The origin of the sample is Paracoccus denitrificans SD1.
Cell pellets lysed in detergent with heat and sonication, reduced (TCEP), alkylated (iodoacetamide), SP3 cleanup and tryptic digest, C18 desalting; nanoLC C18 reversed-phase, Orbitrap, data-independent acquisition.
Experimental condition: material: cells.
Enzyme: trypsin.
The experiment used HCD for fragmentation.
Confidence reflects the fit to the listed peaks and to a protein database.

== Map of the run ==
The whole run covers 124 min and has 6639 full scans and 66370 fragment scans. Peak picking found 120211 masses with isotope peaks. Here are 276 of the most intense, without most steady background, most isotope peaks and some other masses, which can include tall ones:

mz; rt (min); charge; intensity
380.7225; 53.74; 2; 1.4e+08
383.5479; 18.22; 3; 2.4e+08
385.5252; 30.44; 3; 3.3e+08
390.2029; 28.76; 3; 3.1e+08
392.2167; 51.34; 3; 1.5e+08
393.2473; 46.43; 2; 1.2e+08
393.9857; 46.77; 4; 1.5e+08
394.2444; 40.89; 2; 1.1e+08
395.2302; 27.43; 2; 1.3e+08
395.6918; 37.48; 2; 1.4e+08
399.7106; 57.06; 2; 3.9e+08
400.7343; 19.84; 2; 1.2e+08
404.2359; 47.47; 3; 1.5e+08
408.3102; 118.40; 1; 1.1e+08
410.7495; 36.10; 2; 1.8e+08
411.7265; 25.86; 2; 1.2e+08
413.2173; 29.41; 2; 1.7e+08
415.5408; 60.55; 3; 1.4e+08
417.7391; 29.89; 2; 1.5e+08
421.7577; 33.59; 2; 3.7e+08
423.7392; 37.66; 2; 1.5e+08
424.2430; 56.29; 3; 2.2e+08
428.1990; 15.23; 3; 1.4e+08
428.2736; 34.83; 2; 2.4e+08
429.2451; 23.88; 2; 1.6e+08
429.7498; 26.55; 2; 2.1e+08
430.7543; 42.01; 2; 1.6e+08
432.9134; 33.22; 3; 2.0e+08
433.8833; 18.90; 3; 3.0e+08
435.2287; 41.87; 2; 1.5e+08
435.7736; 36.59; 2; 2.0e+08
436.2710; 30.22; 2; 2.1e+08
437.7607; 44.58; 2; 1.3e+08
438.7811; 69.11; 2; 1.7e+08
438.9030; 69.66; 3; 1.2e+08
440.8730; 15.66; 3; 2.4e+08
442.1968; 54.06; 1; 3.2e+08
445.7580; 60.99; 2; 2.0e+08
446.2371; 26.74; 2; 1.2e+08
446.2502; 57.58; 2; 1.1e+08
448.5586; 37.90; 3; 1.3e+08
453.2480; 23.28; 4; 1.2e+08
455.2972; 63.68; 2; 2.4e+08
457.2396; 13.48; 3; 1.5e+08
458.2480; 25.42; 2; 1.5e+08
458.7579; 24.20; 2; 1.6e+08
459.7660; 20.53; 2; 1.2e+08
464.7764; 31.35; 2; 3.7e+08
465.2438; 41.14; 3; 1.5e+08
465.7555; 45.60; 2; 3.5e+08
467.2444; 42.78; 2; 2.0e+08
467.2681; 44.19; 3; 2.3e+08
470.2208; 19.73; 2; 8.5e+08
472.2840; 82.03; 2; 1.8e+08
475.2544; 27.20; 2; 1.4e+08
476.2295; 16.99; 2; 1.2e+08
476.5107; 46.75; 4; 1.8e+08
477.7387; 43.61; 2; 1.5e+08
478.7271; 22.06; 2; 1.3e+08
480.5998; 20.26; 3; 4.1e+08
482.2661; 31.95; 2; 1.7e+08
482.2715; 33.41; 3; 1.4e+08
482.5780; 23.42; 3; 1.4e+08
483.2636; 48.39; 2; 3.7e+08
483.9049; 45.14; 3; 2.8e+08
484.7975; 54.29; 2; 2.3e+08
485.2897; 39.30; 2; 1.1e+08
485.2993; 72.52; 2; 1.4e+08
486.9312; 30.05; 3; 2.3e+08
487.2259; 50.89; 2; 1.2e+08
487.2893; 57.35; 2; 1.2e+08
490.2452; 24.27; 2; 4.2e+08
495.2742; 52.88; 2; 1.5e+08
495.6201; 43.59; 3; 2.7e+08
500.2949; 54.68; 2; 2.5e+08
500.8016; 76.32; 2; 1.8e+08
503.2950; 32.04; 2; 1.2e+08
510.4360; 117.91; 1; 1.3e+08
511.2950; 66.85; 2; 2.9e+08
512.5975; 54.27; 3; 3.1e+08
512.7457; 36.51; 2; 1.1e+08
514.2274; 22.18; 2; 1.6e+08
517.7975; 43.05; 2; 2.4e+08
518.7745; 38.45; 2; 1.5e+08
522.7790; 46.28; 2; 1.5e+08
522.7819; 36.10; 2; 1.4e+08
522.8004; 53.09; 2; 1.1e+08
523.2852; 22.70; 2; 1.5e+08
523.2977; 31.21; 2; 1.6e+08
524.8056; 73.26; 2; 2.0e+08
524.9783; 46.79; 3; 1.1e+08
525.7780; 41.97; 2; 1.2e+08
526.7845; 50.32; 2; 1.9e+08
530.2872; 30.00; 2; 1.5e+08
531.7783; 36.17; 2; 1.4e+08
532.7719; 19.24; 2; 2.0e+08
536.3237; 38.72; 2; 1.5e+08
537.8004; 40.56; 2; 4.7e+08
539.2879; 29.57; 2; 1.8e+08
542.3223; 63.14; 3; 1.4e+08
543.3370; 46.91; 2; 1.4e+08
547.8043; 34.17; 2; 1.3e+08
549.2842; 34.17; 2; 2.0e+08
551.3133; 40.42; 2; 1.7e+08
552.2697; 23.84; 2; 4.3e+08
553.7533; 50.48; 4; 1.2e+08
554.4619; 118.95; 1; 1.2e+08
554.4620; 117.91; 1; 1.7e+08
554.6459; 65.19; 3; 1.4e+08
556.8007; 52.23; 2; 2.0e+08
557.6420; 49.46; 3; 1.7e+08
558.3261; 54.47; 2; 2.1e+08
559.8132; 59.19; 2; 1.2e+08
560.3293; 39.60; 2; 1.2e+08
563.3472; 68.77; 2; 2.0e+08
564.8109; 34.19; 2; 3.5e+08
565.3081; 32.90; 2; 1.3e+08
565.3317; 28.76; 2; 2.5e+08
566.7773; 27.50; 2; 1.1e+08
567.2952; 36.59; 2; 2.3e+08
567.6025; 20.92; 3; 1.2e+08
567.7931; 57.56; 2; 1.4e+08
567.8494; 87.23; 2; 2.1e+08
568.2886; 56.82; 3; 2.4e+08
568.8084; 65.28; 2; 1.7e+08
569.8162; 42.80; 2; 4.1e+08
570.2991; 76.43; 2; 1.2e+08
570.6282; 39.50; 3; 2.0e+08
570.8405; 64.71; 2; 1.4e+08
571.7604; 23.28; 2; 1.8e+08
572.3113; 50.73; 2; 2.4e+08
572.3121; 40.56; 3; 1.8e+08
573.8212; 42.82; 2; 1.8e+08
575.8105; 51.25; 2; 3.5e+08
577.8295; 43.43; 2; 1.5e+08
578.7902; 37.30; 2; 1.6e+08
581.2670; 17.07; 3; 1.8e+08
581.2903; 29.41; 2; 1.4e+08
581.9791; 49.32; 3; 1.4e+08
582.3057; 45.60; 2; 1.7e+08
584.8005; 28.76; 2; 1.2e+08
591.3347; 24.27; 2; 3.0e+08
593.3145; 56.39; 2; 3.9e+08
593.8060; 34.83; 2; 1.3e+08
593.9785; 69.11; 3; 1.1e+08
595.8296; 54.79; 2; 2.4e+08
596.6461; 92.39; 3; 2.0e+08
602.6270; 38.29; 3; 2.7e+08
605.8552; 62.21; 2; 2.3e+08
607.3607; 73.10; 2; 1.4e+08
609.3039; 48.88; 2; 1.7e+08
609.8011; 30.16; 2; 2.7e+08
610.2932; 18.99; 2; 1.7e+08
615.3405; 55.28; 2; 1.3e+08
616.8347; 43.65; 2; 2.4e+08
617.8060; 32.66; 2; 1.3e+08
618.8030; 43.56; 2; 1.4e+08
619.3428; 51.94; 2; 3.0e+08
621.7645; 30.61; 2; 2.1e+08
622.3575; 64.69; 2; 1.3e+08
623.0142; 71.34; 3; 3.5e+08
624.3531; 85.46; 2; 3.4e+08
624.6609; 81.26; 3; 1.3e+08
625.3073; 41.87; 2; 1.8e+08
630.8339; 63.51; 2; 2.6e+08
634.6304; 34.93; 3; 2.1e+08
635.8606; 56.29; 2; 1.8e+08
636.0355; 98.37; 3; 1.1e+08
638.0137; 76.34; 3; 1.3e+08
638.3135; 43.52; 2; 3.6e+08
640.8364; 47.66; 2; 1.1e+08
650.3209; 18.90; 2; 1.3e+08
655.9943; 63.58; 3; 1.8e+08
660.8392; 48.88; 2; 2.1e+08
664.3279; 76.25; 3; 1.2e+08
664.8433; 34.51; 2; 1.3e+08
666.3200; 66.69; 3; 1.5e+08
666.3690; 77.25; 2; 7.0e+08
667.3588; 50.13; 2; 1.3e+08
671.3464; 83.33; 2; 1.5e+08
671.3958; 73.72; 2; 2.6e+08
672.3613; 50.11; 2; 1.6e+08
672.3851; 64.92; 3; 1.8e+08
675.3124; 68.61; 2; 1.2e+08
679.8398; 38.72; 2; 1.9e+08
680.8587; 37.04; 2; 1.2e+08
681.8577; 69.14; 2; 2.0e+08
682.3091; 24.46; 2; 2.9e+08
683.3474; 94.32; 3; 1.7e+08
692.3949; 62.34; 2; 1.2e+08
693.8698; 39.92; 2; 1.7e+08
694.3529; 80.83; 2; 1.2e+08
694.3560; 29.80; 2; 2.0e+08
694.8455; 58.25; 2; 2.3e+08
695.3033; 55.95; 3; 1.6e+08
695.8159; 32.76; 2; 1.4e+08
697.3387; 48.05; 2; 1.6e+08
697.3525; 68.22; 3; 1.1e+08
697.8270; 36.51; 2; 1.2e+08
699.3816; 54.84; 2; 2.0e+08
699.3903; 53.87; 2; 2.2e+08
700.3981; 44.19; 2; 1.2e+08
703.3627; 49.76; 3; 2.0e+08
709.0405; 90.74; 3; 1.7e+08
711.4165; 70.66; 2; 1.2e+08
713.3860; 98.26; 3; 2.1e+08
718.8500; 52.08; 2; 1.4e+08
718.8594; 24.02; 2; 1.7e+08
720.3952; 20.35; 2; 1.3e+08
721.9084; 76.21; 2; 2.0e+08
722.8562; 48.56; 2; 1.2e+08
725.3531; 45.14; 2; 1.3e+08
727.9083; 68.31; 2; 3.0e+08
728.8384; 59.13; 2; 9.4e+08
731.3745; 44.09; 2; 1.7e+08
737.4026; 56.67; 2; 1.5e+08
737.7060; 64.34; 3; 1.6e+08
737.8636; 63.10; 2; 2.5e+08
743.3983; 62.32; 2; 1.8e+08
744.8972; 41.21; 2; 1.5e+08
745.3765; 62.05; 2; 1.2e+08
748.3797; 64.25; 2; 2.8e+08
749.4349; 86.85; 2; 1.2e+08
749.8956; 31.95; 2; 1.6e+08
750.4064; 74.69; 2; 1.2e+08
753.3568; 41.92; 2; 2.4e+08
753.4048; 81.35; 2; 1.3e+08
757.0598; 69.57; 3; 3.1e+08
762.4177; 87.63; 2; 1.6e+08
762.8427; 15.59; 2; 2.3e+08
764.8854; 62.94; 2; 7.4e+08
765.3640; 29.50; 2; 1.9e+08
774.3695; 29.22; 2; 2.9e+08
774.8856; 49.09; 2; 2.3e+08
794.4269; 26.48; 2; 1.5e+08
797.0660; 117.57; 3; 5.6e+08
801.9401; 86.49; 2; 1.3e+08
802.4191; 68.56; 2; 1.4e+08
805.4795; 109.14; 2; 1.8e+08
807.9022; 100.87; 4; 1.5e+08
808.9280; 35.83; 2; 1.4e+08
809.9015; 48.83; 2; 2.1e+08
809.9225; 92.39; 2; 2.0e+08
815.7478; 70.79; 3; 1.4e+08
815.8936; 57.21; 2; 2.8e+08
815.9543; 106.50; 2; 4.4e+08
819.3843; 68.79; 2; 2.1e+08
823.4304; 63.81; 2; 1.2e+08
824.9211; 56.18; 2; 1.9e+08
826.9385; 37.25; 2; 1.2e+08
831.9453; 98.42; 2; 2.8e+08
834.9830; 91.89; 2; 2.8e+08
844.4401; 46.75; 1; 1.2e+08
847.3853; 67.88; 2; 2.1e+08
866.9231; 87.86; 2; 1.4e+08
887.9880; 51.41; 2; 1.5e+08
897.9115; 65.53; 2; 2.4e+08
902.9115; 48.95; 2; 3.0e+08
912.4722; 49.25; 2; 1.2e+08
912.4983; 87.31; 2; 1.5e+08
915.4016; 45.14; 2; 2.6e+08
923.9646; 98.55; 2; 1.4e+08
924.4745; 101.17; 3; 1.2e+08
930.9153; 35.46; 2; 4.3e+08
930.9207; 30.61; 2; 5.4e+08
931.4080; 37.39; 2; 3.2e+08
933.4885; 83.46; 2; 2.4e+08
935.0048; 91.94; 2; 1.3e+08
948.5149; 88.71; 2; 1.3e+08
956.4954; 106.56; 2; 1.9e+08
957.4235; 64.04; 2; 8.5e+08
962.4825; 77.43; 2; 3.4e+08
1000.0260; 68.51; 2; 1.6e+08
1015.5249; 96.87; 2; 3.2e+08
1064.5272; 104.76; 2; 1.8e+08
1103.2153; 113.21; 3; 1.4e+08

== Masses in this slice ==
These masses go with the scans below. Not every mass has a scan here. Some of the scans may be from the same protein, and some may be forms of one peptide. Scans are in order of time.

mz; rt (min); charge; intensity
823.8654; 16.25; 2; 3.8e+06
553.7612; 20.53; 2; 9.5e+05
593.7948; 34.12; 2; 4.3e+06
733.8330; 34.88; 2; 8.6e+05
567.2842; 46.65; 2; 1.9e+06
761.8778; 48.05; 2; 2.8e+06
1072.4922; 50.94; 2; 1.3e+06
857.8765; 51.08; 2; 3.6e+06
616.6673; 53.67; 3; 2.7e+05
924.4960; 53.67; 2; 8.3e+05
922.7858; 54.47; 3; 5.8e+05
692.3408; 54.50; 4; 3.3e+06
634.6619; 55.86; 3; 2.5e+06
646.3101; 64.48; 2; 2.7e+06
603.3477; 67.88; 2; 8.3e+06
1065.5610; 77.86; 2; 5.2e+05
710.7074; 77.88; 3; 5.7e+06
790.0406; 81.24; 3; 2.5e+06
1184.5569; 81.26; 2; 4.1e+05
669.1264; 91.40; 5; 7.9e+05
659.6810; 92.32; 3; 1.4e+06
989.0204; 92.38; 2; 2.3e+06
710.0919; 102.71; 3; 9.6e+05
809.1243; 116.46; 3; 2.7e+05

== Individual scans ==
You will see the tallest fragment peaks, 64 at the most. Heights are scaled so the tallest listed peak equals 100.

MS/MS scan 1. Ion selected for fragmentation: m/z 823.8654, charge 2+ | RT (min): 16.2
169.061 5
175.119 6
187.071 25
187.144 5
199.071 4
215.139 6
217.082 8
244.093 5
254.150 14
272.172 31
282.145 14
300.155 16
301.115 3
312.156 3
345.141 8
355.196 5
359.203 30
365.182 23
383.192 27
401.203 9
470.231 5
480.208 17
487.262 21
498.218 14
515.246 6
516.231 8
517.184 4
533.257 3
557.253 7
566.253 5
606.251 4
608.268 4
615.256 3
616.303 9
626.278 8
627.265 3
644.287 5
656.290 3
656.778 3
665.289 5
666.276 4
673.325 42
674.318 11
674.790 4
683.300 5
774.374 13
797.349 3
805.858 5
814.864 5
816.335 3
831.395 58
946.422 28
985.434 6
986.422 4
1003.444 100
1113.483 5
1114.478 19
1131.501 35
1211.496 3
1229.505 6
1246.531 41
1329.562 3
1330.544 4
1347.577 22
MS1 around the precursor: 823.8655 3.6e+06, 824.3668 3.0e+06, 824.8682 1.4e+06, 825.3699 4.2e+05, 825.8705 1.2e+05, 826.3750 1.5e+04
Leading candidate: EGLTDQGDGTGEQSPR - 99%
Labelled peaks:
  169.061 b2-H2O
  175.119 y1
  187.071 b2
  187.144 internal-LT-CO
  199.071 internal-TD-H2O
  215.139 internal-LT
  217.082 internal-TD
  244.093 internal-DQ
  272.172 y2
  282.145 b3-H2O
  300.155 b3
  301.115 internal-DQG
  345.141 internal-TDQ
  359.203 y3
  383.192 b4-H2O
  401.203 b4
  470.231 y4-NH3
  487.262 y4
  498.218 b5-H2O
  516.231 b5
  557.253 y11-H2O++
  566.253 y11++
  615.256 y12-NH3++
  616.303 y5
  626.278 b6-H2O
  627.265 b6-NH3
  644.287 b6
  665.289 y13-H2O++
  673.325 y6
  683.300 b7-H2O
  774.374 y7
  814.864 parent-H2O++
  816.335 b8
  831.395 y8
  946.422 y9
  985.434 y10-H2O
  986.422 y10-NH3
  1003.444 y10
  1113.483 y11-H2O
  1114.478 y11-NH3
  1131.501 y11
  1229.505 y12-NH3
  1246.531 y12
  1329.562 y13-H2O
  1330.544 y13-NH3
  1347.577 y13

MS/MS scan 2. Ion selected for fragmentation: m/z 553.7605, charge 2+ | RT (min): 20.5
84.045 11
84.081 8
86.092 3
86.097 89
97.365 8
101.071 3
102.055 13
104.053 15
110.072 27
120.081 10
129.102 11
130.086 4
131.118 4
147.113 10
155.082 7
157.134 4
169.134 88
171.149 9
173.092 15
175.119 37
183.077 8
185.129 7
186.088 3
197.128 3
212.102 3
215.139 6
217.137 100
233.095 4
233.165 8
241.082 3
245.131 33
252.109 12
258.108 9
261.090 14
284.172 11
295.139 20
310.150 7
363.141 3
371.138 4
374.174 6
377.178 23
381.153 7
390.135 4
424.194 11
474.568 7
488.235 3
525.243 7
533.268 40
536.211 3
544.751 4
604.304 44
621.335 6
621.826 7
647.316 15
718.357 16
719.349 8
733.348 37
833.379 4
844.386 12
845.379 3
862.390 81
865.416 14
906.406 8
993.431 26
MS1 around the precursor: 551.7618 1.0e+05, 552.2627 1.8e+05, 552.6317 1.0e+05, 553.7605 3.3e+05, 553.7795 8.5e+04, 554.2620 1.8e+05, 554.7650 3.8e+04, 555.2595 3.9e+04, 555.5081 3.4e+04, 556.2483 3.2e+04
Leading candidate: LMEEAGVSDR - 99%
Labelled peaks:
  84.045 E-H2O immonium
  86.097 L/I immonium
  102.055 E immonium
  104.053 M immonium
  175.119 y1
  217.137 a2
  233.095 internal-ME-CO
  245.131 b2
  258.108 internal-EAG
  261.090 internal-ME
  374.174 b3
  377.178 y3
  390.135 internal-MEE
  533.268 y5
  544.751 parent-H2O++
  604.304 y6
  733.348 y7
  844.386 y8-H2O
  862.390 y8
  993.431 y9

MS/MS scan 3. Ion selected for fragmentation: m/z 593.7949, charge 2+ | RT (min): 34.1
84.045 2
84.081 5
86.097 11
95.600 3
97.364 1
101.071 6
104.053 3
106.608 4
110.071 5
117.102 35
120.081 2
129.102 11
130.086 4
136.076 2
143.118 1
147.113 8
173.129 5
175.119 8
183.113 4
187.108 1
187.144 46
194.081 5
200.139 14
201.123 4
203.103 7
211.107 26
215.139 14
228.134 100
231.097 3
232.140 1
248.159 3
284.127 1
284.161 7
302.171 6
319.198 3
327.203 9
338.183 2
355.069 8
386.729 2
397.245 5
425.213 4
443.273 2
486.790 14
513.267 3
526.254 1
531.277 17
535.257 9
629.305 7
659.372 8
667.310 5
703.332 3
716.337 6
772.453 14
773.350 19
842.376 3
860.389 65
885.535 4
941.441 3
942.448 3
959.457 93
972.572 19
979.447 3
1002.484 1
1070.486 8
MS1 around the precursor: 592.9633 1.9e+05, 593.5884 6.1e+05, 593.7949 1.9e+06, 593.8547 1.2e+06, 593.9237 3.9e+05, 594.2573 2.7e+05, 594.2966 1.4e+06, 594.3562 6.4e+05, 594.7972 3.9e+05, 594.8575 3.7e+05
Leading candidate: VQVSGSGFSYR - 99%
Labelled peaks:
  84.045 Q-NH3 immonium
  101.071 Q immonium
  120.081 F immonium
  136.076 Y immonium
  175.119 y1
  187.108 internal-VS
  200.139 a2
  211.107 b2-NH3
  228.134 b2
  327.203 b3
  338.183 y2
  425.213 y3
  535.257 y10-H2O++
  629.305 y5
  716.337 y6
  773.350 y7
  842.376 y8-H2O
  860.389 y8
  941.441 y9-H2O
  942.448 y9-H2O iso1
  959.457 y9
  1070.486 y10-NH3
Probably co-isolated: TLSIIKPDATK/2 at m/z 593.86, with y1 147.113, b2 215.139, y2 248.159, b3 302.171, y3 319.198, y5 531.277, y6 659.372, y7 772.453, y8 885.535, y9 972.572

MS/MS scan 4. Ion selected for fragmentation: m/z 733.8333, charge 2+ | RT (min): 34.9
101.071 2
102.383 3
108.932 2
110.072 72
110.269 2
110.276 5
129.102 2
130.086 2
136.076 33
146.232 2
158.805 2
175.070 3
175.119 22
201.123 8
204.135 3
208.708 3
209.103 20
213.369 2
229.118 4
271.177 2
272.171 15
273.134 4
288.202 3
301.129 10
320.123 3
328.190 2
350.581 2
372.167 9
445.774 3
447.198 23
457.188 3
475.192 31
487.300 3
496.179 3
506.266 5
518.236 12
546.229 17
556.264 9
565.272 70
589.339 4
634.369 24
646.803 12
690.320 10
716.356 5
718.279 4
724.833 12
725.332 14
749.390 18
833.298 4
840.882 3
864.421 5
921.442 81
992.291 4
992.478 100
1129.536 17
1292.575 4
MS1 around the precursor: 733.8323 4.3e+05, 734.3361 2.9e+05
Leading candidate: SSYHAGDDFAQLR - 99%
Labelled peaks:
  101.071 Q immonium
  110.072 H immonium
  136.076 Y immonium
  175.070 b2
  175.119 y1
  209.103 internal-HA
  271.177 y2-NH3
  273.134 internal-YH-CO
  288.202 y2
  301.129 internal-YH
  320.123 b3-H2O
  372.167 internal-YHA
  447.198 a4
  457.188 b4-H2O
  475.192 b4
  487.300 y4
  518.236 a5
  546.229 b5
  556.264 y10-H2O++
  565.272 y10++
  634.369 y5
  646.803 y11++
  690.320 y12++
  718.279 b7
  724.833 parent-H2O++
  725.332 parent-H2O++ iso1
  749.390 y6
  833.298 b8
  864.421 y7
  921.442 y8
  992.478 y9
  1129.536 y10

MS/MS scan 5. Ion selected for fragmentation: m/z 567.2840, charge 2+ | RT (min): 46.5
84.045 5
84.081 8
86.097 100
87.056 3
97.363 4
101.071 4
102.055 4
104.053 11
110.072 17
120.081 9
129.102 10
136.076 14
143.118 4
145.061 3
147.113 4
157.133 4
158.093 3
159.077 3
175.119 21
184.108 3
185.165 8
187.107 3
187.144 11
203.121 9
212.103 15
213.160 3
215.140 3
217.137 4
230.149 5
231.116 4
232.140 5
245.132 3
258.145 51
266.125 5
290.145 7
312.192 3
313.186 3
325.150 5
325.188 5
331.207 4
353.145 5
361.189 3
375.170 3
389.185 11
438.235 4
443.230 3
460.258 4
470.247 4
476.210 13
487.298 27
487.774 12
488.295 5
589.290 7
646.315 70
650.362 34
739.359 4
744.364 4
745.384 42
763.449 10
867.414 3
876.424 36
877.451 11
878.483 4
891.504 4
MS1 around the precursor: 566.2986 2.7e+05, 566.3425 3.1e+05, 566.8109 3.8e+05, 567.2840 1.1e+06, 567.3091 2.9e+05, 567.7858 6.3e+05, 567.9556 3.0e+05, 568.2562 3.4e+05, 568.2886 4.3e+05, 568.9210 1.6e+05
Leading candidate: SGIMVGLGEDR - 99%
Labelled peaks:
  84.045 E-H2O immonium
  86.097 L/I immonium
  102.055 E immonium
  104.053 M immonium
  145.061 b2
  158.093 y1-NH3
  175.119 y1
  203.121 internal-MV-CO
  217.137 internal-IM-CO
  230.149 a3
  231.116 internal-MV
  245.132 internal-IM
  258.145 b3
  290.145 y2
  361.189 a4
  389.185 b4
  470.247 b5-H2O
  476.210 y4
  589.290 y5
  646.315 y6
  745.384 y7
  876.424 y8

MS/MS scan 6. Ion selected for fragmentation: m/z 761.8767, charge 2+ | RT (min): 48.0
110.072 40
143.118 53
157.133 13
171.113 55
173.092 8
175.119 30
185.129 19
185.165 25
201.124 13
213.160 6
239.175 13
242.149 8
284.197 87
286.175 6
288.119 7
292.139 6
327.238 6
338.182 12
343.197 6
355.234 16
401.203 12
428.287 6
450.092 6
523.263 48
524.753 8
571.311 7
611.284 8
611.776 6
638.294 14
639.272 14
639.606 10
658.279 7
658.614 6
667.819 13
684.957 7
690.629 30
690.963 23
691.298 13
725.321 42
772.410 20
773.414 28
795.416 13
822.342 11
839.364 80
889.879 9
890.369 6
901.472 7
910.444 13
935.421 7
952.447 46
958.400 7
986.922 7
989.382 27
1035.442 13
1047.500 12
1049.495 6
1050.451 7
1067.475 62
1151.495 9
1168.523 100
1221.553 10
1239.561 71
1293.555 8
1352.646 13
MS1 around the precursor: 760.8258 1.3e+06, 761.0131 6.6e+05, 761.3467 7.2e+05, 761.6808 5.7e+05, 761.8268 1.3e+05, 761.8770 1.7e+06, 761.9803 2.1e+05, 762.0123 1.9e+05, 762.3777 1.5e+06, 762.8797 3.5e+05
Leading candidate: GILATDLNSDGQYR - 99%
Labelled peaks:
  143.118 a2
  157.133 internal-LA-CO
  171.113 b2
  173.092 internal-AT
  175.119 y1
  185.129 internal-LA
  284.197 b3
  286.175 internal-LAT
  288.119 internal-ATD
  327.238 a4
  338.182 y2
  355.234 b4
  401.203 internal-LATD
  523.263 y4
  571.311 b6
  611.284 y11-H2O++
  611.776 y11-NH3++
  638.294 y5
  667.819 y12-H2O++
  725.321 y6
  822.342 y7-NH3
  839.364 y7
  935.421 y8-NH3
  952.447 y8
  1050.451 y9-NH3
  1067.475 y9
  1151.495 y10-NH3
  1168.523 y10
  1221.553 y11-H2O
  1239.561 y11
  1352.646 y12

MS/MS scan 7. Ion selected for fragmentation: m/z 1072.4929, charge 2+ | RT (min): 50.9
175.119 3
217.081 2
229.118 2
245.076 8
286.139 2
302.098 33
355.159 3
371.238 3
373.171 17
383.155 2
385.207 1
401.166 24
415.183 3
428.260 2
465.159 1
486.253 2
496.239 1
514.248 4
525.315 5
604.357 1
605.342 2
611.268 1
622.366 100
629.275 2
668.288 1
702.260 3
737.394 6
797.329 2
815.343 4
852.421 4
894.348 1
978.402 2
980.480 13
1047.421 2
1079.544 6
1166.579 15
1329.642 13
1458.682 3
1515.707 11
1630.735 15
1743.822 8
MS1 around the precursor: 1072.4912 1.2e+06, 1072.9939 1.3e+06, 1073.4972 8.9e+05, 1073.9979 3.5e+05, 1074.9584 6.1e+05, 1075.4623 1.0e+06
Leading candidate: DEGVIDGEYSVQDDPPGPVR - 99%
Labelled peaks:
  175.119 y1
  217.081 a2
  229.118 internal-ID
  245.076 b2
  286.139 internal-EGV
  302.098 b3
  371.238 y3
  373.171 a4
  383.155 b4-H2O
  385.207 internal-GVID
  401.166 b4
  415.183 internal-IDGE
  428.260 y4
  465.159 internal-DGEY
  486.253 a5
  496.239 b5-H2O
  514.248 b5
  525.315 y5
  605.342 y6-NH3
  611.268 b6-H2O
  622.366 y6
  629.275 b6
  668.288 b7-H2O
  737.394 y7
  797.329 b8-H2O
  815.343 b8
  852.421 y8
  978.402 b9
  980.480 y9
  1047.421 b10-H2O
  1079.544 y10
  1166.579 y11
  1329.642 y12
  1458.682 y13
  1515.707 y14
  1630.735 y15
  1743.822 y16

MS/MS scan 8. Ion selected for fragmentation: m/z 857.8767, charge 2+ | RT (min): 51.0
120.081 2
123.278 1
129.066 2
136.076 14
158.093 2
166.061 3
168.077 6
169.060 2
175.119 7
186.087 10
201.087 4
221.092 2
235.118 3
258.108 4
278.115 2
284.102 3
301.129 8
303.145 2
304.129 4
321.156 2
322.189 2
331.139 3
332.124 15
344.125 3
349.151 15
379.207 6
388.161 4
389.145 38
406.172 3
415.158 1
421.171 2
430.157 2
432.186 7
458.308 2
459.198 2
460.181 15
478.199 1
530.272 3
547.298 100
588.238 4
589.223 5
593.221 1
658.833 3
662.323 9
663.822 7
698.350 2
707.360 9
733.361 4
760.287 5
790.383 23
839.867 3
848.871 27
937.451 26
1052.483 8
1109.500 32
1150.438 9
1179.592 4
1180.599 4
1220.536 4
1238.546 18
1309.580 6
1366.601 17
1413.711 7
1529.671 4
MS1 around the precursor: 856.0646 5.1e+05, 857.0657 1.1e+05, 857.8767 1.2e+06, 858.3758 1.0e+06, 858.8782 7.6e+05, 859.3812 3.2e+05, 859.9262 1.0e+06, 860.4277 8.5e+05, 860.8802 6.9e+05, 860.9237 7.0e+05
Leading candidate: QGYGAEGDFGADPAGFR - 99%
Labelled peaks:
  120.081 F immonium
  129.066 internal-GA
  136.076 Y immonium
  158.093 a2
  168.077 b2-H2O
  169.060 b2-NH3
  175.119 y1
  186.087 b2
  201.087 internal-AE
  221.092 internal-GY
  258.108 internal-GAE
  278.115 internal-GYG
  321.156 a3
  322.189 y2
  331.139 b3-H2O
  332.124 b3-NH3
  349.151 b3
  379.207 y3
  388.161 b4-H2O
  389.145 b4-NH3
  406.172 b4
  421.171 internal-YGAE
  459.198 b5-H2O
  460.181 b5-NH3
  530.272 y5-NH3
  547.298 y5
  588.238 b6-H2O
  589.223 b6-NH3
  662.323 y6
  733.361 y7
  760.287 b8-H2O
  790.383 y8
  848.871 parent-H2O++
  937.451 y9
  1052.483 y10
  1109.500 y11
  1150.438 b12-H2O
  1220.536 y12-H2O
  1238.546 y12
  1309.580 y13
  1366.601 y14
  1529.671 y15

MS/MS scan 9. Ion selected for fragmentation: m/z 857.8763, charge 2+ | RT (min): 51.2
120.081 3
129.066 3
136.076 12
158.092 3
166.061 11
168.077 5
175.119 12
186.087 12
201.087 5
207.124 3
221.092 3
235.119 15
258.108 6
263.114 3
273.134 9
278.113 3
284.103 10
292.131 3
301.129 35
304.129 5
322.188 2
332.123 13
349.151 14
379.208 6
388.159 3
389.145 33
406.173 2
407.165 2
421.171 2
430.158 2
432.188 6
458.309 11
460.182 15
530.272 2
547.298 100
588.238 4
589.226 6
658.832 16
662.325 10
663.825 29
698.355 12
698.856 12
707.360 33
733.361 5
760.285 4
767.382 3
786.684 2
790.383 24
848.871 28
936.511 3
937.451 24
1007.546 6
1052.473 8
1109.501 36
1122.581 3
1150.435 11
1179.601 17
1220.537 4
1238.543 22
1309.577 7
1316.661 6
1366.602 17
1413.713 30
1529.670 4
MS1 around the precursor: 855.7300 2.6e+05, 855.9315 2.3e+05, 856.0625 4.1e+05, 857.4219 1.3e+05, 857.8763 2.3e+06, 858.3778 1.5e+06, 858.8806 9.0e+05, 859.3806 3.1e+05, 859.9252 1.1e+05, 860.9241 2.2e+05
Same precursor as scan 8 and at about the same time. The peaks in common include scan 8's y8, y9, y10, y11, y12, y13, y14 and y15.
Leading candidate: QGYGAEGDFGADPAGFR - 99%
Labelled peaks:
  120.081 F immonium
  129.066 internal-GA
  136.076 Y immonium
  158.092 a2
  168.077 b2-H2O
  175.119 y1
  186.087 b2
  201.087 internal-AE
  221.092 internal-GY
  258.108 internal-GAE
  278.113 internal-GYG
  292.131 internal-YGA
  322.188 y2
  332.123 b3-NH3
  349.151 b3
  379.208 y3
  388.159 b4-H2O
  389.145 b4-NH3
  406.173 b4
  421.171 internal-YGAE
  460.182 b5-NH3
  530.272 y5-NH3
  547.298 y5
  588.238 b6-H2O
  589.226 b6-NH3
  662.325 y6
  733.361 y7
  760.285 b8-H2O
  790.383 y8
  848.871 parent-H2O++
  937.451 y9
  1052.473 y10
  1109.501 y11
  1150.435 b12-H2O
  1220.537 y12-H2O
  1238.543 y12
  1309.577 y13
  1366.602 y14
  1529.670 y15

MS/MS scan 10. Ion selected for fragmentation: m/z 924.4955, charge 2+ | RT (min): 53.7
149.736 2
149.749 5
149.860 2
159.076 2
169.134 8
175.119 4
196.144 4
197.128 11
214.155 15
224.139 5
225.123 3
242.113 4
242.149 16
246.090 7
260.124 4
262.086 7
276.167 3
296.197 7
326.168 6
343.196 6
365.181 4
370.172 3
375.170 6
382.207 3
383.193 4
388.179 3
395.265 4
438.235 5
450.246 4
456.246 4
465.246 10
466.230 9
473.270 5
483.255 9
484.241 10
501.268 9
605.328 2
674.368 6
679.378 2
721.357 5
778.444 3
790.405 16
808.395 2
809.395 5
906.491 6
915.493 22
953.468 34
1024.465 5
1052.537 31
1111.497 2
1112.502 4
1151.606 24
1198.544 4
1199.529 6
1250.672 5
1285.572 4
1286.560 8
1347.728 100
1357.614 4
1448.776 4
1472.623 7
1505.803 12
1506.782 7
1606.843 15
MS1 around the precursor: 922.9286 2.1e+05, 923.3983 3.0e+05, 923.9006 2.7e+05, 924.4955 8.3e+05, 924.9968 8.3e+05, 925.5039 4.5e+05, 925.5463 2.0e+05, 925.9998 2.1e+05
Leading candidate: QLTGTPVVVYGQTEVTR - 99%
Labelled peaks:
  159.076 internal-TG
  169.134 internal-PV-CO
  175.119 y1
  197.128 internal-PV
  214.155 a2
  224.139 b2-H2O
  225.123 b2-NH3
  242.113 internal-TGT-H2O
  242.149 b2
  260.124 internal-TGT
  276.167 y2
  296.197 internal-PVV
  326.168 b3-NH3
  343.196 b3
  382.207 b4-H2O
  383.193 b4-NH3
  395.265 internal-PVVV
  473.270 a5
  483.255 b5-H2O
  484.241 b5-NH3
  501.268 b5
  605.328 y5
  674.368 y12++
  679.378 b7-H2O
  778.444 b8-H2O
  790.405 y7
  915.493 parent-H2O++
  953.468 y8
  1052.537 y9
  1151.606 y10
  1250.672 y11
  1347.728 y12
  1448.776 y13
  1505.803 y14
  1606.843 y15

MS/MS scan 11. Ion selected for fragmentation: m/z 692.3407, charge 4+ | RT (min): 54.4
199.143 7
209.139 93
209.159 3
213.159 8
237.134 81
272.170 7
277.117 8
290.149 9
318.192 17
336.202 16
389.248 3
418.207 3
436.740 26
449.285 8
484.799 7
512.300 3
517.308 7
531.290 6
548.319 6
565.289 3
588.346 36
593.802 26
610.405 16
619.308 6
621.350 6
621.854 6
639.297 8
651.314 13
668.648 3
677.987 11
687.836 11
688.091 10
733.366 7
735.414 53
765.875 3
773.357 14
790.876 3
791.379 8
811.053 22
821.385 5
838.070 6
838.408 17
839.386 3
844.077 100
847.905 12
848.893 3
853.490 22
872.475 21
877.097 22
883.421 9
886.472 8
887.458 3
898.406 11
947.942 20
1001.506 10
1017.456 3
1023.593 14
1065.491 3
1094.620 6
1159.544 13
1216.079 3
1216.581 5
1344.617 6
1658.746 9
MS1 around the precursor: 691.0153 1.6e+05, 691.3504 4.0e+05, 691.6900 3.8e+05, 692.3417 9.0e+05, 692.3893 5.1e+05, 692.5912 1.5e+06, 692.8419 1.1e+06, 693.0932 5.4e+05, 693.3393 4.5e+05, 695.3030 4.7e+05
Leading candidate: HVVITSVDRDDLDDGGAEHFAQTIR - 99%
Labelled peaks:
  199.143 internal-VV
  209.139 a2
  213.159 internal-VI
  237.134 b2
  318.192 b3-H2O
  336.202 b3
  389.248 y3
  436.740 y7++
  449.285 b4
  517.308 y4
  565.289 y10++
  588.346 y5
  593.802 y11++
  619.308 b11++
  639.297 y17+++
  651.314 y12++
  677.987 b19+++
  687.836 parent-H2O++++
  688.091 parent-NH3++++
  733.366 b13++
  735.414 y6
  773.357 y21+++
  790.876 b14++
  811.053 y22+++
  839.386 b16-NH3++
  844.077 y23+++
  847.905 b16++
  872.475 y7
  877.097 y24+++
  883.421 b17++
  947.942 b18++
  1001.506 y8
  1065.491 y19++
  1159.544 y21++
  1216.079 y22++
  1216.581 y22++ iso1

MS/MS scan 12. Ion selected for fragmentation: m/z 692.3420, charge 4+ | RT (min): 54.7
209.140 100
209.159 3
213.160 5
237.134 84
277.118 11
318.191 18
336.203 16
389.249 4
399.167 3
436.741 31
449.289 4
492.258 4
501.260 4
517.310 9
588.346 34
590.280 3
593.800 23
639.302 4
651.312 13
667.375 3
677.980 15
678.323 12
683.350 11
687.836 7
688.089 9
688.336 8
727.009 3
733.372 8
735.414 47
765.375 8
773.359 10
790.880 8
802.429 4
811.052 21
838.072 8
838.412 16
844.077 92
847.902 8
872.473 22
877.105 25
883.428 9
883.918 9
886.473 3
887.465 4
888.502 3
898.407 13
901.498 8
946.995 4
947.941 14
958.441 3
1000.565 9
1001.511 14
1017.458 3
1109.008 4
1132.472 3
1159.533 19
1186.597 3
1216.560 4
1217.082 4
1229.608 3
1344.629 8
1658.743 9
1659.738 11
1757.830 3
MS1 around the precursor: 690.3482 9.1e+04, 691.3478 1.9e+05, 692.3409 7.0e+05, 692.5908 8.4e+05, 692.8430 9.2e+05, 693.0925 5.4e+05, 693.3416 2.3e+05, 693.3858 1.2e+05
Same precursor as scan 11 and at about the same time. The peaks in common include that scan's y11++, y12++, y17+++, y21++, y21+++, y22+++, y23+++ and y24+++.
Leading candidate: HVVITSVDRDDLDDGGAEHFAQTIR - 99%
Labelled peaks:
  209.140 a2
  213.160 internal-VI
  237.134 b2
  318.191 b3-H2O
  336.203 b3
  389.249 y3
  436.741 y7++
  449.289 b4
  492.258 y8-H2O++
  501.260 y8++
  517.310 y4
  588.346 y5
  593.800 y11++
  639.302 y17+++
  651.312 y12++
  677.980 b19+++
  687.836 parent-H2O++++
  688.089 parent-NH3++++
  688.336 parent-NH3++++ iso1
  727.009 b20+++
  733.372 b13++
  735.414 y6
  765.375 y14++
  773.359 y21+++
  790.880 b14++
  811.052 y22+++
  844.077 y23+++
  847.902 b16++
  872.473 y7
  877.105 y24+++
  883.428 b17++
  947.941 b18++
  958.441 y17++
  1001.511 y8
  1109.008 y20++
  1159.533 y21++
  1186.597 y11

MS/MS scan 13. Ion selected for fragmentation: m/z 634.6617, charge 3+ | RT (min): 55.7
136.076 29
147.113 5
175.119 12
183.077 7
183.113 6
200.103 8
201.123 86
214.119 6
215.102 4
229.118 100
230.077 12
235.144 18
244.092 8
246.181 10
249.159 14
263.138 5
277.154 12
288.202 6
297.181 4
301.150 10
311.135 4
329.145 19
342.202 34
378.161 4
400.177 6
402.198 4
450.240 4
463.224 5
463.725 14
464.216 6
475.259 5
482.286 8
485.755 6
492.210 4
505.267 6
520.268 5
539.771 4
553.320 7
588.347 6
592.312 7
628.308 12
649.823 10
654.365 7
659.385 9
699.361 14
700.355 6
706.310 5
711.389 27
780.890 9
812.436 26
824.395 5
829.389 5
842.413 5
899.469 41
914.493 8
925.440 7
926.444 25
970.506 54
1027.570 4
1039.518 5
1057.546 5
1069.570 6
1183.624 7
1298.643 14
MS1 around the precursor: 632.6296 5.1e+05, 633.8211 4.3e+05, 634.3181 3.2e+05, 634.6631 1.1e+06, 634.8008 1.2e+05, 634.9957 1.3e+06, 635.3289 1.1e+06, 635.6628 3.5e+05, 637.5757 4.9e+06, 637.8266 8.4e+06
Leading candidate: DLLYVDGGVASTGTAGHLR - 99%
Labelled peaks:
  136.076 Y immonium
  175.119 y1
  201.123 a2
  214.119 internal-GGV
  215.102 internal-VD
  229.118 b2
  230.077 internal-DGG
  235.144 internal-YV-CO
  249.159 internal-LY-CO
  263.138 internal-YV
  277.154 internal-LY
  288.202 y2
  329.145 internal-VDGG
  342.202 b3
  450.240 y9++
  482.286 y4
  485.755 y10++
  505.267 b4
  553.320 y5
  592.312 y13++
  649.823 y14++
  654.365 y6
  699.361 y15++
  711.389 y7
  780.890 y16++
  812.436 y8
  899.469 y9
  970.506 y10
  1069.570 y11
  1183.624 y13
  1298.643 y14
Probably co-isolated: FLVHGGSSGIGTMAIQTAR/3 at m/z 635.00, with y4 475.259, y5 588.347, y6 659.385, b9 842.413

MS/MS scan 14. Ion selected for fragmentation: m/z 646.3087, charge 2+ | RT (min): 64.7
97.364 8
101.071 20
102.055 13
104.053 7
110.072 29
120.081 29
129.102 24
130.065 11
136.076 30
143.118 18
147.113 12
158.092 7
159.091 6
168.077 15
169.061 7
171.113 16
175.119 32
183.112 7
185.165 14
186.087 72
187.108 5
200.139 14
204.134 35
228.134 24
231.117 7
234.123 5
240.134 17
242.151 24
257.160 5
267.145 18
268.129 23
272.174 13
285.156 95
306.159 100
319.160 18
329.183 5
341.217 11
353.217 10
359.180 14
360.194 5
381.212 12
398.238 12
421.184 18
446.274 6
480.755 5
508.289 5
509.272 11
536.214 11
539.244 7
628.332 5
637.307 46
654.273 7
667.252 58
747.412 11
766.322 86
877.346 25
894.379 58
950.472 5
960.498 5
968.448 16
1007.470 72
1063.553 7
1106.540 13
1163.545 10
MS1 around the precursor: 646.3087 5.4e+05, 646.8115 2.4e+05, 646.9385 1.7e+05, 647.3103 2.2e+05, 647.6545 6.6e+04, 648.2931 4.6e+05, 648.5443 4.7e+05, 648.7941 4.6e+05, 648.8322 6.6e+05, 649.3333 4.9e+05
Leading candidate: QGVLQVMDDMR - 99%
Labelled peaks:
  101.071 a1
  104.053 M immonium
  158.092 a2
  168.077 b2-H2O
  169.061 b2-NH3
  175.119 y1
  186.087 b2
  200.139 internal-QV-CO
  228.134 internal-QV
  231.117 internal-VM
  242.151 internal-LQ
  257.160 a3
  267.145 b3-H2O
  268.129 b3-NH3
  285.156 b3
  306.159 y2
  341.217 internal-VLQ
  381.212 b4-NH3
  398.238 b4
  421.184 y3
  508.289 b5-H2O
  509.272 b5-NH3
  536.214 y4
  637.307 parent-H2O++
  667.252 y5
  766.322 y6
  877.346 y7-NH3
  894.379 y7
  968.448 b9-H2O
  1007.470 y8
  1106.540 y9
  1163.545 y10

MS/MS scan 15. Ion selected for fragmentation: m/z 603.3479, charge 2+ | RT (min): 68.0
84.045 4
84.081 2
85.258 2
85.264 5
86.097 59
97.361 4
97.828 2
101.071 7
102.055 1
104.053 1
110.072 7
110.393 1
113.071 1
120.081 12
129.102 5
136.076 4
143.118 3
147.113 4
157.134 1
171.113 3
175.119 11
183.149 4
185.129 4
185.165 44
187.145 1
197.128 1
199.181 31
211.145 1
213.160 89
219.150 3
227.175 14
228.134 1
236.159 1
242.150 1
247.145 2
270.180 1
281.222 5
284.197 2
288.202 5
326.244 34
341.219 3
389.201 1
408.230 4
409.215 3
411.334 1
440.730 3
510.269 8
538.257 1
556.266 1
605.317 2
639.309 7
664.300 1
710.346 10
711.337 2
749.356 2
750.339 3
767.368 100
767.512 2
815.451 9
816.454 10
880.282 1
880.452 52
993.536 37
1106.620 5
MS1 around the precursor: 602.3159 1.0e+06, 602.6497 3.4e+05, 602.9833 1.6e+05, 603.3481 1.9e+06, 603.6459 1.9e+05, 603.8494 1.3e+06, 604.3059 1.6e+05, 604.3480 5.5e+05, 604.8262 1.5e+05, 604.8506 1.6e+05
Leading candidate: VLLIGAETFSR - 99%
Labelled peaks:
  84.045 E-H2O immonium
  86.097 L/I immonium
  102.055 E immonium
  120.081 F immonium
  143.118 internal-IG-CO
  171.113 internal-IG
  175.119 y1
  185.165 a2
  199.181 internal-LL-CO
  213.160 b2
  227.175 internal-LL
  242.150 internal-IGA
  284.197 internal-LIG
  326.244 b3
  409.215 y3
  440.730 y8++
  510.269 y4
  639.309 y5
  710.346 y6
  749.356 y7-H2O
  750.339 y7-NH3
  767.368 y7
  880.452 y8
  993.536 y9
  1106.620 y10

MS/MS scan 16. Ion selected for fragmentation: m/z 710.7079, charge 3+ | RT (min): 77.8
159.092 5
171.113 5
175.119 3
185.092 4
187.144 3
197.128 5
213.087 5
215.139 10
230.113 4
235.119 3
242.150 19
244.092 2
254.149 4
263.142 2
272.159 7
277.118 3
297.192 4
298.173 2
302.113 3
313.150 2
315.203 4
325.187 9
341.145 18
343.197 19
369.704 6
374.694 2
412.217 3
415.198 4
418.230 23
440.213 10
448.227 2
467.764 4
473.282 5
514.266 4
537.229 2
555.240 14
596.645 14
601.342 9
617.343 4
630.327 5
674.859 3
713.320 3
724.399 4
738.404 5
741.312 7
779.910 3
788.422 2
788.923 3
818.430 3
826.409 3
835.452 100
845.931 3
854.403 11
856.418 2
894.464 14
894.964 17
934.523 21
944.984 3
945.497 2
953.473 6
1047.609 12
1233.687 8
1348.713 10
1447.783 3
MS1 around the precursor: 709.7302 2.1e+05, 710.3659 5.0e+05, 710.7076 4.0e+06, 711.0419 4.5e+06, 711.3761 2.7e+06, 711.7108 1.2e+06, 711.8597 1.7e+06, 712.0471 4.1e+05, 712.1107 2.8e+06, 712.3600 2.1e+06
Leading candidate: AGLTPDQVDWLVPHQANLR - 99%
Labelled peaks:
  159.092 W immonium
  171.113 internal-GL
  175.119 y1
  185.092 internal-PD-CO
  187.144 internal-LT-CO
  197.128 internal-VP
  213.087 internal-PD
  215.139 internal-LT
  235.119 internal-PH
  242.150 b3
  244.092 internal-DQ
  254.149 internal-GLT-H2O
  272.159 internal-GLT
  302.113 internal-DW
  315.203 a4
  325.187 b4-H2O
  341.145 internal-PDQ
  343.197 b4
  369.704 y6++
  415.198 internal-DWL
  418.230 y7++
  440.213 internal-PDQV
  467.764 y8++
  473.282 y4
  514.266 internal-VDWL
  555.240 internal-PDQVD
  601.342 y5
  617.343 y10++
  630.327 y16+++
  674.859 y11++
  724.399 y12++
  738.404 y6
  779.910 y13-NH3++
  788.422 y13++
  788.923 y13++ iso1
  818.430 y7-NH3
  835.452 y7
  845.931 y14++
  856.418 b16-NH3++
  894.464 y15++
  894.964 y15++ iso1
  934.523 y8
  944.984 y16++
  1047.609 y9
  1233.687 y10
  1348.713 y11
  1447.783 y12

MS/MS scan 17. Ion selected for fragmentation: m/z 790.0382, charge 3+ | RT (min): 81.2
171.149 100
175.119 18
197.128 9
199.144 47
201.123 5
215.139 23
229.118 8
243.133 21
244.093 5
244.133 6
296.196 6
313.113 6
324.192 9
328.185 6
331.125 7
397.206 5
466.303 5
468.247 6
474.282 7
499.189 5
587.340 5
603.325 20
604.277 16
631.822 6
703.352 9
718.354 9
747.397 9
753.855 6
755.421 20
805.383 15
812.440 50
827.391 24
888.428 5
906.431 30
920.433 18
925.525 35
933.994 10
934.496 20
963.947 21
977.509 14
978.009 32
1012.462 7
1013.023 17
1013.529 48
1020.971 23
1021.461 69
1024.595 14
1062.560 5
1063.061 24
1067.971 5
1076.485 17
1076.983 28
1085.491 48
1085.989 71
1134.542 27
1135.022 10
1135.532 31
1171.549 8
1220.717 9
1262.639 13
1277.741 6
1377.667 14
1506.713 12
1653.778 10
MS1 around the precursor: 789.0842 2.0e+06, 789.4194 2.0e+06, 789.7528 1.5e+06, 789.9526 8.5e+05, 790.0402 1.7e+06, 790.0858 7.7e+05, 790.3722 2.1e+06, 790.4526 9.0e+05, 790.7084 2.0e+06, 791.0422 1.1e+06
Leading candidate: VVENSWFEDKLDTSDEWIR - 99%
Labelled peaks:
  171.149 a2
  175.119 y1
  199.144 b2
  201.123 internal-VE-CO
  229.118 internal-VE
  244.093 internal-EN
  313.113 internal-ENS-H2O
  328.185 b3
  331.125 internal-ENS
  474.282 y3
  603.325 y4
  631.822 y10++
  718.354 y5
  753.855 y12++
  805.383 y6
  827.391 y13++
  888.428 y7-H2O
  906.431 y7
  920.433 y14++
  963.947 y15++
  1012.462 y16-NH3++
  1020.971 y16++
  1021.461 y8
  1076.485 y17-H2O++
  1076.983 y17-NH3++
  1085.491 y17++
  1085.989 y17++ iso1
  1134.542 y9
  1135.022 y18++
  1262.639 y10
  1377.667 y11
  1506.713 y12
  1653.778 y13

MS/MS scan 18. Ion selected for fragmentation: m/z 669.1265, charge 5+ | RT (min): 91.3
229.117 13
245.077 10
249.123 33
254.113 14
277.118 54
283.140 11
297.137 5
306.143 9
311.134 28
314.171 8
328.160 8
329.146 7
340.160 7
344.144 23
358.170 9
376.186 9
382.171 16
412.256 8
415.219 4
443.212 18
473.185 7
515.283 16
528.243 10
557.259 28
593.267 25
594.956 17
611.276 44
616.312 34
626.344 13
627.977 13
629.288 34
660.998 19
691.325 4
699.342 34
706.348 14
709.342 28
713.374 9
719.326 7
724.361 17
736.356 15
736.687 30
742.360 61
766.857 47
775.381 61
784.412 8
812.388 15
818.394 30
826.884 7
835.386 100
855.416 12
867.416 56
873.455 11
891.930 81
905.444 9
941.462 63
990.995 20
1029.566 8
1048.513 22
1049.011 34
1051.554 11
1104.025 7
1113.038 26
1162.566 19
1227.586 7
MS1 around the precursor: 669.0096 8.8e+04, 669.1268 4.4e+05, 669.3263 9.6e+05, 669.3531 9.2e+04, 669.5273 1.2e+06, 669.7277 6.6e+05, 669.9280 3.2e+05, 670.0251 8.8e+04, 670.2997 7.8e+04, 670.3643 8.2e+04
Leading candidate: EAAGAQTIFEVEDVVIHDADSDRPHVTYTR - 99%
Labelled peaks:
  229.117 internal-EV
  245.077 internal-ED
  249.123 internal-FE-CO
  254.113 b3-H2O
  277.118 internal-FE
  311.134 b4-H2O
  314.171 internal-DVV
  328.160 internal-AGAQ
  329.146 b4
  344.144 internal-VED
  358.170 internal-GAQT
  376.186 internal-FEV
  382.171 b5-H2O
  443.212 internal-VEDV
  473.185 internal-EVED
  515.283 y8++
  528.243 b6
  557.259 y14+++
  594.956 y15+++
  611.276 b7-H2O
  616.312 y10++
  627.977 y16+++
  629.288 b7
  660.998 y17+++
  699.342 y18+++
  709.342 y12++
  724.361 b8-H2O
  766.857 y13++
  775.381 y20+++
  818.394 y21+++
  835.386 y14++
  867.416 y22+++
  873.455 y7
  891.930 y15++
  905.444 b17++
  941.462 y16++
  990.995 y17++
  1029.566 y8
  1048.513 y18++
  1049.011 y18++ iso1
  1104.025 y19-H2O++
  1113.038 y19++
  1162.566 y20++

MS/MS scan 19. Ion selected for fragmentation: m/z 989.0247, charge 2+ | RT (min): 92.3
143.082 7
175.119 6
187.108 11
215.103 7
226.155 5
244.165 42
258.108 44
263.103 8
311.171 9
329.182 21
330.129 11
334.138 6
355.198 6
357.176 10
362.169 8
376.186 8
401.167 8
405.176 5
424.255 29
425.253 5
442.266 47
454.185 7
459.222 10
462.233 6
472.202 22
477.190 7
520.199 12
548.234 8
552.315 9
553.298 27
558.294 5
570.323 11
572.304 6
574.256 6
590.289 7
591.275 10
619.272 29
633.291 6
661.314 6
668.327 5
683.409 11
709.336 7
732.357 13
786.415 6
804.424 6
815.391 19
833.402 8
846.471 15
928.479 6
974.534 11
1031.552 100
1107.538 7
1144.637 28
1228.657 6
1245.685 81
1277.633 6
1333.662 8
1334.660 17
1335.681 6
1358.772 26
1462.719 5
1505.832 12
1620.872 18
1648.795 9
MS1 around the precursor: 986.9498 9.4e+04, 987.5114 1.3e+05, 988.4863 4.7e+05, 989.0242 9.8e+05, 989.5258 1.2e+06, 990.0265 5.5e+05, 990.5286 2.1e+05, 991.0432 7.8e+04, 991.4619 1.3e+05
Leading candidate: AADVDFITIGQYLQPTPK - 90%
Labelled peaks:
  143.082 b2
  187.108 internal-DV-CO
  215.103 internal-DV
  226.155 y2-H2O
  244.165 y2
  258.108 b3
  263.103 internal-DF
  329.182 a4
  330.129 internal-DVD
  357.176 b4
  362.169 internal-VDF
  376.186 internal-DFI
  401.167 internal-ADVD
  424.255 y4-H2O
  442.266 y4
  462.233 internal-IGQY
  472.202 b5
  552.315 y5-H2O
  553.298 y5-NH3
  570.323 y5
  591.275 a6
  619.272 b6
  683.409 y6
  732.357 b7
  815.391 b8-H2O
  833.402 b8
  846.471 y7
  928.479 b9-H2O
  974.534 y8
  1031.552 y9
  1144.637 y10
  1228.657 y11-NH3
  1245.685 y11
  1358.772 y12
  1505.832 y13
  1620.872 y14

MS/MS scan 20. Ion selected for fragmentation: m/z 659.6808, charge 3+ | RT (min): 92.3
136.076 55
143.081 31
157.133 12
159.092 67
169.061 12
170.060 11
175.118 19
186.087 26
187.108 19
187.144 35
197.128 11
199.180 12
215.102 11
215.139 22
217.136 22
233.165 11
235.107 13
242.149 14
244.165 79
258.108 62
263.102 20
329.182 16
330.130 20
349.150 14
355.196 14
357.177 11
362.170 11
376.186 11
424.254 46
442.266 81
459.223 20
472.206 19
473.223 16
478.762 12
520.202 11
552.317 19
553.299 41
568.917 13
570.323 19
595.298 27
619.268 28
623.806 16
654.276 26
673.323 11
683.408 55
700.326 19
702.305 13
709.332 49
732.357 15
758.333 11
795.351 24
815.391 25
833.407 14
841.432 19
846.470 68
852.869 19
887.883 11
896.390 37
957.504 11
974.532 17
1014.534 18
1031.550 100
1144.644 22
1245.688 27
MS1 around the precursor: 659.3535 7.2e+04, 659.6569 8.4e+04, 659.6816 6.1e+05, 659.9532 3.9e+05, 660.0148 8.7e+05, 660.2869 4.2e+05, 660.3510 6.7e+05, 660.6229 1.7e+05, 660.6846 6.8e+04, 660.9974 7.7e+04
The same neutral mass as scan 19, in a different charge state and at about the same time. The peaks in common include scan 19's y4, y5, y6, y7, y8, y9, y10 and y11.
Leading candidate: AADVDFITIGQYLQPTPK - 99%
Labelled peaks:
  136.076 Y immonium
  143.081 b2
  186.087 internal-GQ
  187.108 internal-DV-CO
  187.144 internal-IT-CO
  197.128 internal-IT-H2O
  215.102 internal-DV
  215.139 internal-IT
  235.107 internal-DF-CO
  242.149 internal-LQ
  244.165 y2
  258.108 b3
  263.102 internal-DF
  329.182 a4
  330.130 internal-DVD
  349.150 internal-GQY
  357.177 b4
  362.170 internal-VDF
  376.186 internal-DFI
  424.254 y4-H2O
  442.266 y4
  472.206 b5
  478.762 y8-H2O++
  552.317 y5-H2O
  553.299 y5-NH3
  570.323 y5
  619.268 b6
  683.408 y6
  732.357 b7
  815.391 b8-H2O
  833.407 b8
  846.470 y7
  957.504 y8-NH3
  974.532 y8
  1014.534 y9-NH3
  1031.550 y9
  1144.644 y10
  1245.688 y11

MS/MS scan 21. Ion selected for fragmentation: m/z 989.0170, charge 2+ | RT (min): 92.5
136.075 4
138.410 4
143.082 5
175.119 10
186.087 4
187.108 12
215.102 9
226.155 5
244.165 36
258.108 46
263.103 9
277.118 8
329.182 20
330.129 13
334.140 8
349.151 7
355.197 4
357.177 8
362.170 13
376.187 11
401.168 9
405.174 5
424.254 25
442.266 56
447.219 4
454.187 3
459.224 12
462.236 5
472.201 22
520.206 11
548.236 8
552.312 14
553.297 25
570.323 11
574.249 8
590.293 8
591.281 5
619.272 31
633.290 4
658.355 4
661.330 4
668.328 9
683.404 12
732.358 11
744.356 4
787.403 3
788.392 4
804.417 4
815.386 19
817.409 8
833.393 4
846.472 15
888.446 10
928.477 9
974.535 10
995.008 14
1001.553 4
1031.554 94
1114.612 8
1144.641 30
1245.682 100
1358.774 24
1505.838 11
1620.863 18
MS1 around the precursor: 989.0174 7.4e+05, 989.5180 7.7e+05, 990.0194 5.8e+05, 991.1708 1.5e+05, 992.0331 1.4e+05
The same neutral mass as scan 20, at another charge and at about the same time. The peaks in common include scan 20's y4, y5, y6, y7, y8, y9, y10 and y11.
Leading candidate: AADVDFITIGQYLQPTPK - 99%
Labelled peaks:
  136.075 Y immonium
  143.082 b2
  186.087 internal-GQ
  187.108 internal-DV-CO
  215.102 internal-DV
  226.155 y2-H2O
  244.165 y2
  258.108 b3
  263.103 internal-DF
  329.182 a4
  330.129 internal-DVD
  349.151 internal-GQY
  357.177 b4
  362.170 internal-VDF
  376.187 internal-DFI
  401.168 internal-ADVD
  424.254 y4-H2O
  442.266 y4
  454.187 b5-H2O
  462.236 internal-IGQY
  472.201 b5
  552.312 y5-H2O
  553.297 y5-NH3
  570.323 y5
  591.281 a6
  619.272 b6
  683.404 y6
  732.358 b7
  815.386 b8-H2O
  846.472 y7
  928.477 b9-H2O
  974.535 y8
  1031.554 y9
  1144.641 y10
  1245.682 y11
  1358.774 y12
  1505.838 y13
  1620.863 y14

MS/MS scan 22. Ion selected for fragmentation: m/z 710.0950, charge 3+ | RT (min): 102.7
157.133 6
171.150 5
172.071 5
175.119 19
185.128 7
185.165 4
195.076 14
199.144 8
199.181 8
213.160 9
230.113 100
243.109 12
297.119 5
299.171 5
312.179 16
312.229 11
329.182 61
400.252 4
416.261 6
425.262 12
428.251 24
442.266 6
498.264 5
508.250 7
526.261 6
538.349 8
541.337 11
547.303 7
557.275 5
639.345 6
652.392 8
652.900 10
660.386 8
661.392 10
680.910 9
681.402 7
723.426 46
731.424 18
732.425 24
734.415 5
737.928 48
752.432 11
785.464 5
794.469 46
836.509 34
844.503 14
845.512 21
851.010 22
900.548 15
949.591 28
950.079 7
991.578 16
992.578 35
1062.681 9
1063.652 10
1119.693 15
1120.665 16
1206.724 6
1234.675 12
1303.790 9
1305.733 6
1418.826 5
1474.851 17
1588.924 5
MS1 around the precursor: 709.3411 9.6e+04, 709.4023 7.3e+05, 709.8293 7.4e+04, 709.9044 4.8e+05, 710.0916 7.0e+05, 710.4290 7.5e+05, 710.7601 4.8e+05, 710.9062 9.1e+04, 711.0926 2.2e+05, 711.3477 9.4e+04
Leading candidate: TQVVIIGGGPSGLLLGQLLHR - 90%
Labelled peaks:
  171.150 internal-VV-CO
  172.071 internal-GGG
  175.119 y1
  185.165 internal-VI-CO
  199.144 internal-VV
  213.160 internal-VI
  230.113 b2
  299.171 internal-LGQ
  312.179 y2
  312.229 internal-VVI
  329.182 b3
  400.252 a4
  425.262 y3
  428.251 b4
  538.349 y4
  541.337 b5
  652.392 y12++
  652.900 y12++ iso1
  680.910 y13++
  723.426 y6
  737.928 y15++
  785.464 y16-H2O++
  794.469 y16++
  836.509 y7
  851.010 y17++
  900.548 y18++
  949.591 y8
  950.079 y19++
  1062.681 y9
  1119.693 y10
  1206.724 y11
  1303.790 y12
  1474.851 y15

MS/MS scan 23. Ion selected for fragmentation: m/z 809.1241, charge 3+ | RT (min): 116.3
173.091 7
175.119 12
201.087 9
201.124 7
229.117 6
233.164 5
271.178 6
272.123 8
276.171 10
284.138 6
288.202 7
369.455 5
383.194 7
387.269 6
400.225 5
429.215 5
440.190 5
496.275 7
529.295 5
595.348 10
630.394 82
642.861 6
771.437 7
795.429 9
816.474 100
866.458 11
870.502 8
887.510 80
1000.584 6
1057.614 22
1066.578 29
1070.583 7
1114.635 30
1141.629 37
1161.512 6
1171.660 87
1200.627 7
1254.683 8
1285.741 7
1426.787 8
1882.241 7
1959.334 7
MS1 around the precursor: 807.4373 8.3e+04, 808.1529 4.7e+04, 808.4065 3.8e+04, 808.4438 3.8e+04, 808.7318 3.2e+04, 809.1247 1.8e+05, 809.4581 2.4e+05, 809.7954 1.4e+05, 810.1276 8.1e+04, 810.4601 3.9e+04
Leading candidate: FKPGDLLVAEAIGGGLAWGSVVLR - 99%
Labelled peaks:
  173.091 internal-AE-CO
  175.119 y1
  201.087 internal-AE
  201.124 internal-DL-CO
  229.117 internal-DL
  271.178 y2-NH3
  272.123 internal-AEA
  276.171 b2
  288.202 y2
  383.194 internal-PGDL
  387.269 y3
  400.225 y7-NH3++
  496.275 internal-PGDLL
  595.348 internal-PGDLLV
  630.394 y6
  771.437 b7
  816.474 y7
  870.502 b8
  887.510 y8
  1000.584 y9
  1057.614 y10
  1070.583 b10
  1114.635 y11
  1141.629 b11
  1171.660 y12

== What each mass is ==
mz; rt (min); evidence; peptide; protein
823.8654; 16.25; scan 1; EGLTDQGDGTGEQSPR; FxsA cytoplasmic membrane protein (A1B5S5)
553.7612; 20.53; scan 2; LMEEAGVSDR; 4-hydroxybenzoate 3-monooxygenase (A1B7R6)
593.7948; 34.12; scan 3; VQVSGSGFSYR; FxsA cytoplasmic membrane protein (A1B5S5)
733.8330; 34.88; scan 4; SSYHAGDDFAQLR; lipA
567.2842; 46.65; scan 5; SGIMVGLGEDR; lipA
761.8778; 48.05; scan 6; GILATDLNSDGQYR; fabH
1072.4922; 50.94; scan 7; DEGVIDGEYSVQDDPPGPVR; FxsA cytoplasmic membrane protein (A1B5S5)
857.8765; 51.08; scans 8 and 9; QGYGAEGDFGADPAGFR; FxsA cytoplasmic membrane protein (A1B5S5)
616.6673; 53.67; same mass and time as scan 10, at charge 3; QLTGTPVVVYGQTEVTR; 4-hydroxybenzoate 3-monooxygenase (A1B7R6)
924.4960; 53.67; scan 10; QLTGTPVVVYGQTEVTR; 4-hydroxybenzoate 3-monooxygenase (A1B7R6)
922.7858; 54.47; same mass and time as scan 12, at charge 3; HVVITSVDRDDLDDGGAEHFAQTIR; lipA
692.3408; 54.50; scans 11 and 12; HVVITSVDRDDLDDGGAEHFAQTIR; lipA
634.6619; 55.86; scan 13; DLLYVDGGVASTGTAGHLR; fabH
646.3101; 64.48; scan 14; QGVLQVMDDMR; a variant or close relative of lipA
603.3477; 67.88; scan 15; VLLIGAETFSR; fabH
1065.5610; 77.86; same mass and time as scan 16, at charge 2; AGLTPDQVDWLVPHQANLR; fabH
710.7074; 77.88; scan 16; AGLTPDQVDWLVPHQANLR; fabH
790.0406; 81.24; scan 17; VVENSWFEDKLDTSDEWIR; fabH
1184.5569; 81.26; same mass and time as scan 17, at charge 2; VVENSWFEDKLDTSDEWIR; fabH
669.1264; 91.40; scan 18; EAAGAQTIFEVEDVVIHDADSDRPHVTYTR; 4-hydroxybenzoate 3-monooxygenase (A1B7R6)
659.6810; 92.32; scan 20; AADVDFITIGQYLQPTPK; lipA
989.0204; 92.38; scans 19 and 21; AADVDFITIGQYLQPTPK; lipA
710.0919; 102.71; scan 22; TQVVIIGGGPSGLLLGQLLHR; 4-hydroxybenzoate 3-monooxygenase (A1B7R6)
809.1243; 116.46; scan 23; FKPGDLLVAEAIGGGLAWGSVVLR; fabH

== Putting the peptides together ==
- Scans 1, 3, 7, 8 and 9: 4 peptides of FxsA cytoplasmic membrane protein (Pden_2785, A1B5S5). These scans cover residues 114-141 and 148-183 of its 192 residues.
- Scans 2, 10, 18 and 22: 4 peptides of 4-hydroxybenzoate 3-monooxygenase (Pden_3490, A1B7R6). These scans cover residues 3-23, 55-64, 90-106 and 113-142 of its 389 residues.
- Scans 4, 5, 11, 12, 14, 19, 20 and 21: 5 peptides of Lipoyl synthase (lipA, A1B1T3) or of its close relatives.
- Scans 6, 13, 15, 16, 17 and 23: 6 peptides of Beta-ketoacyl-[acyl-carrier-protein] synthase III (fabH, A1B364). These scans cover residues 17-35, 135-145, 180-212, 237-255 and 299-322 of its 323 residues.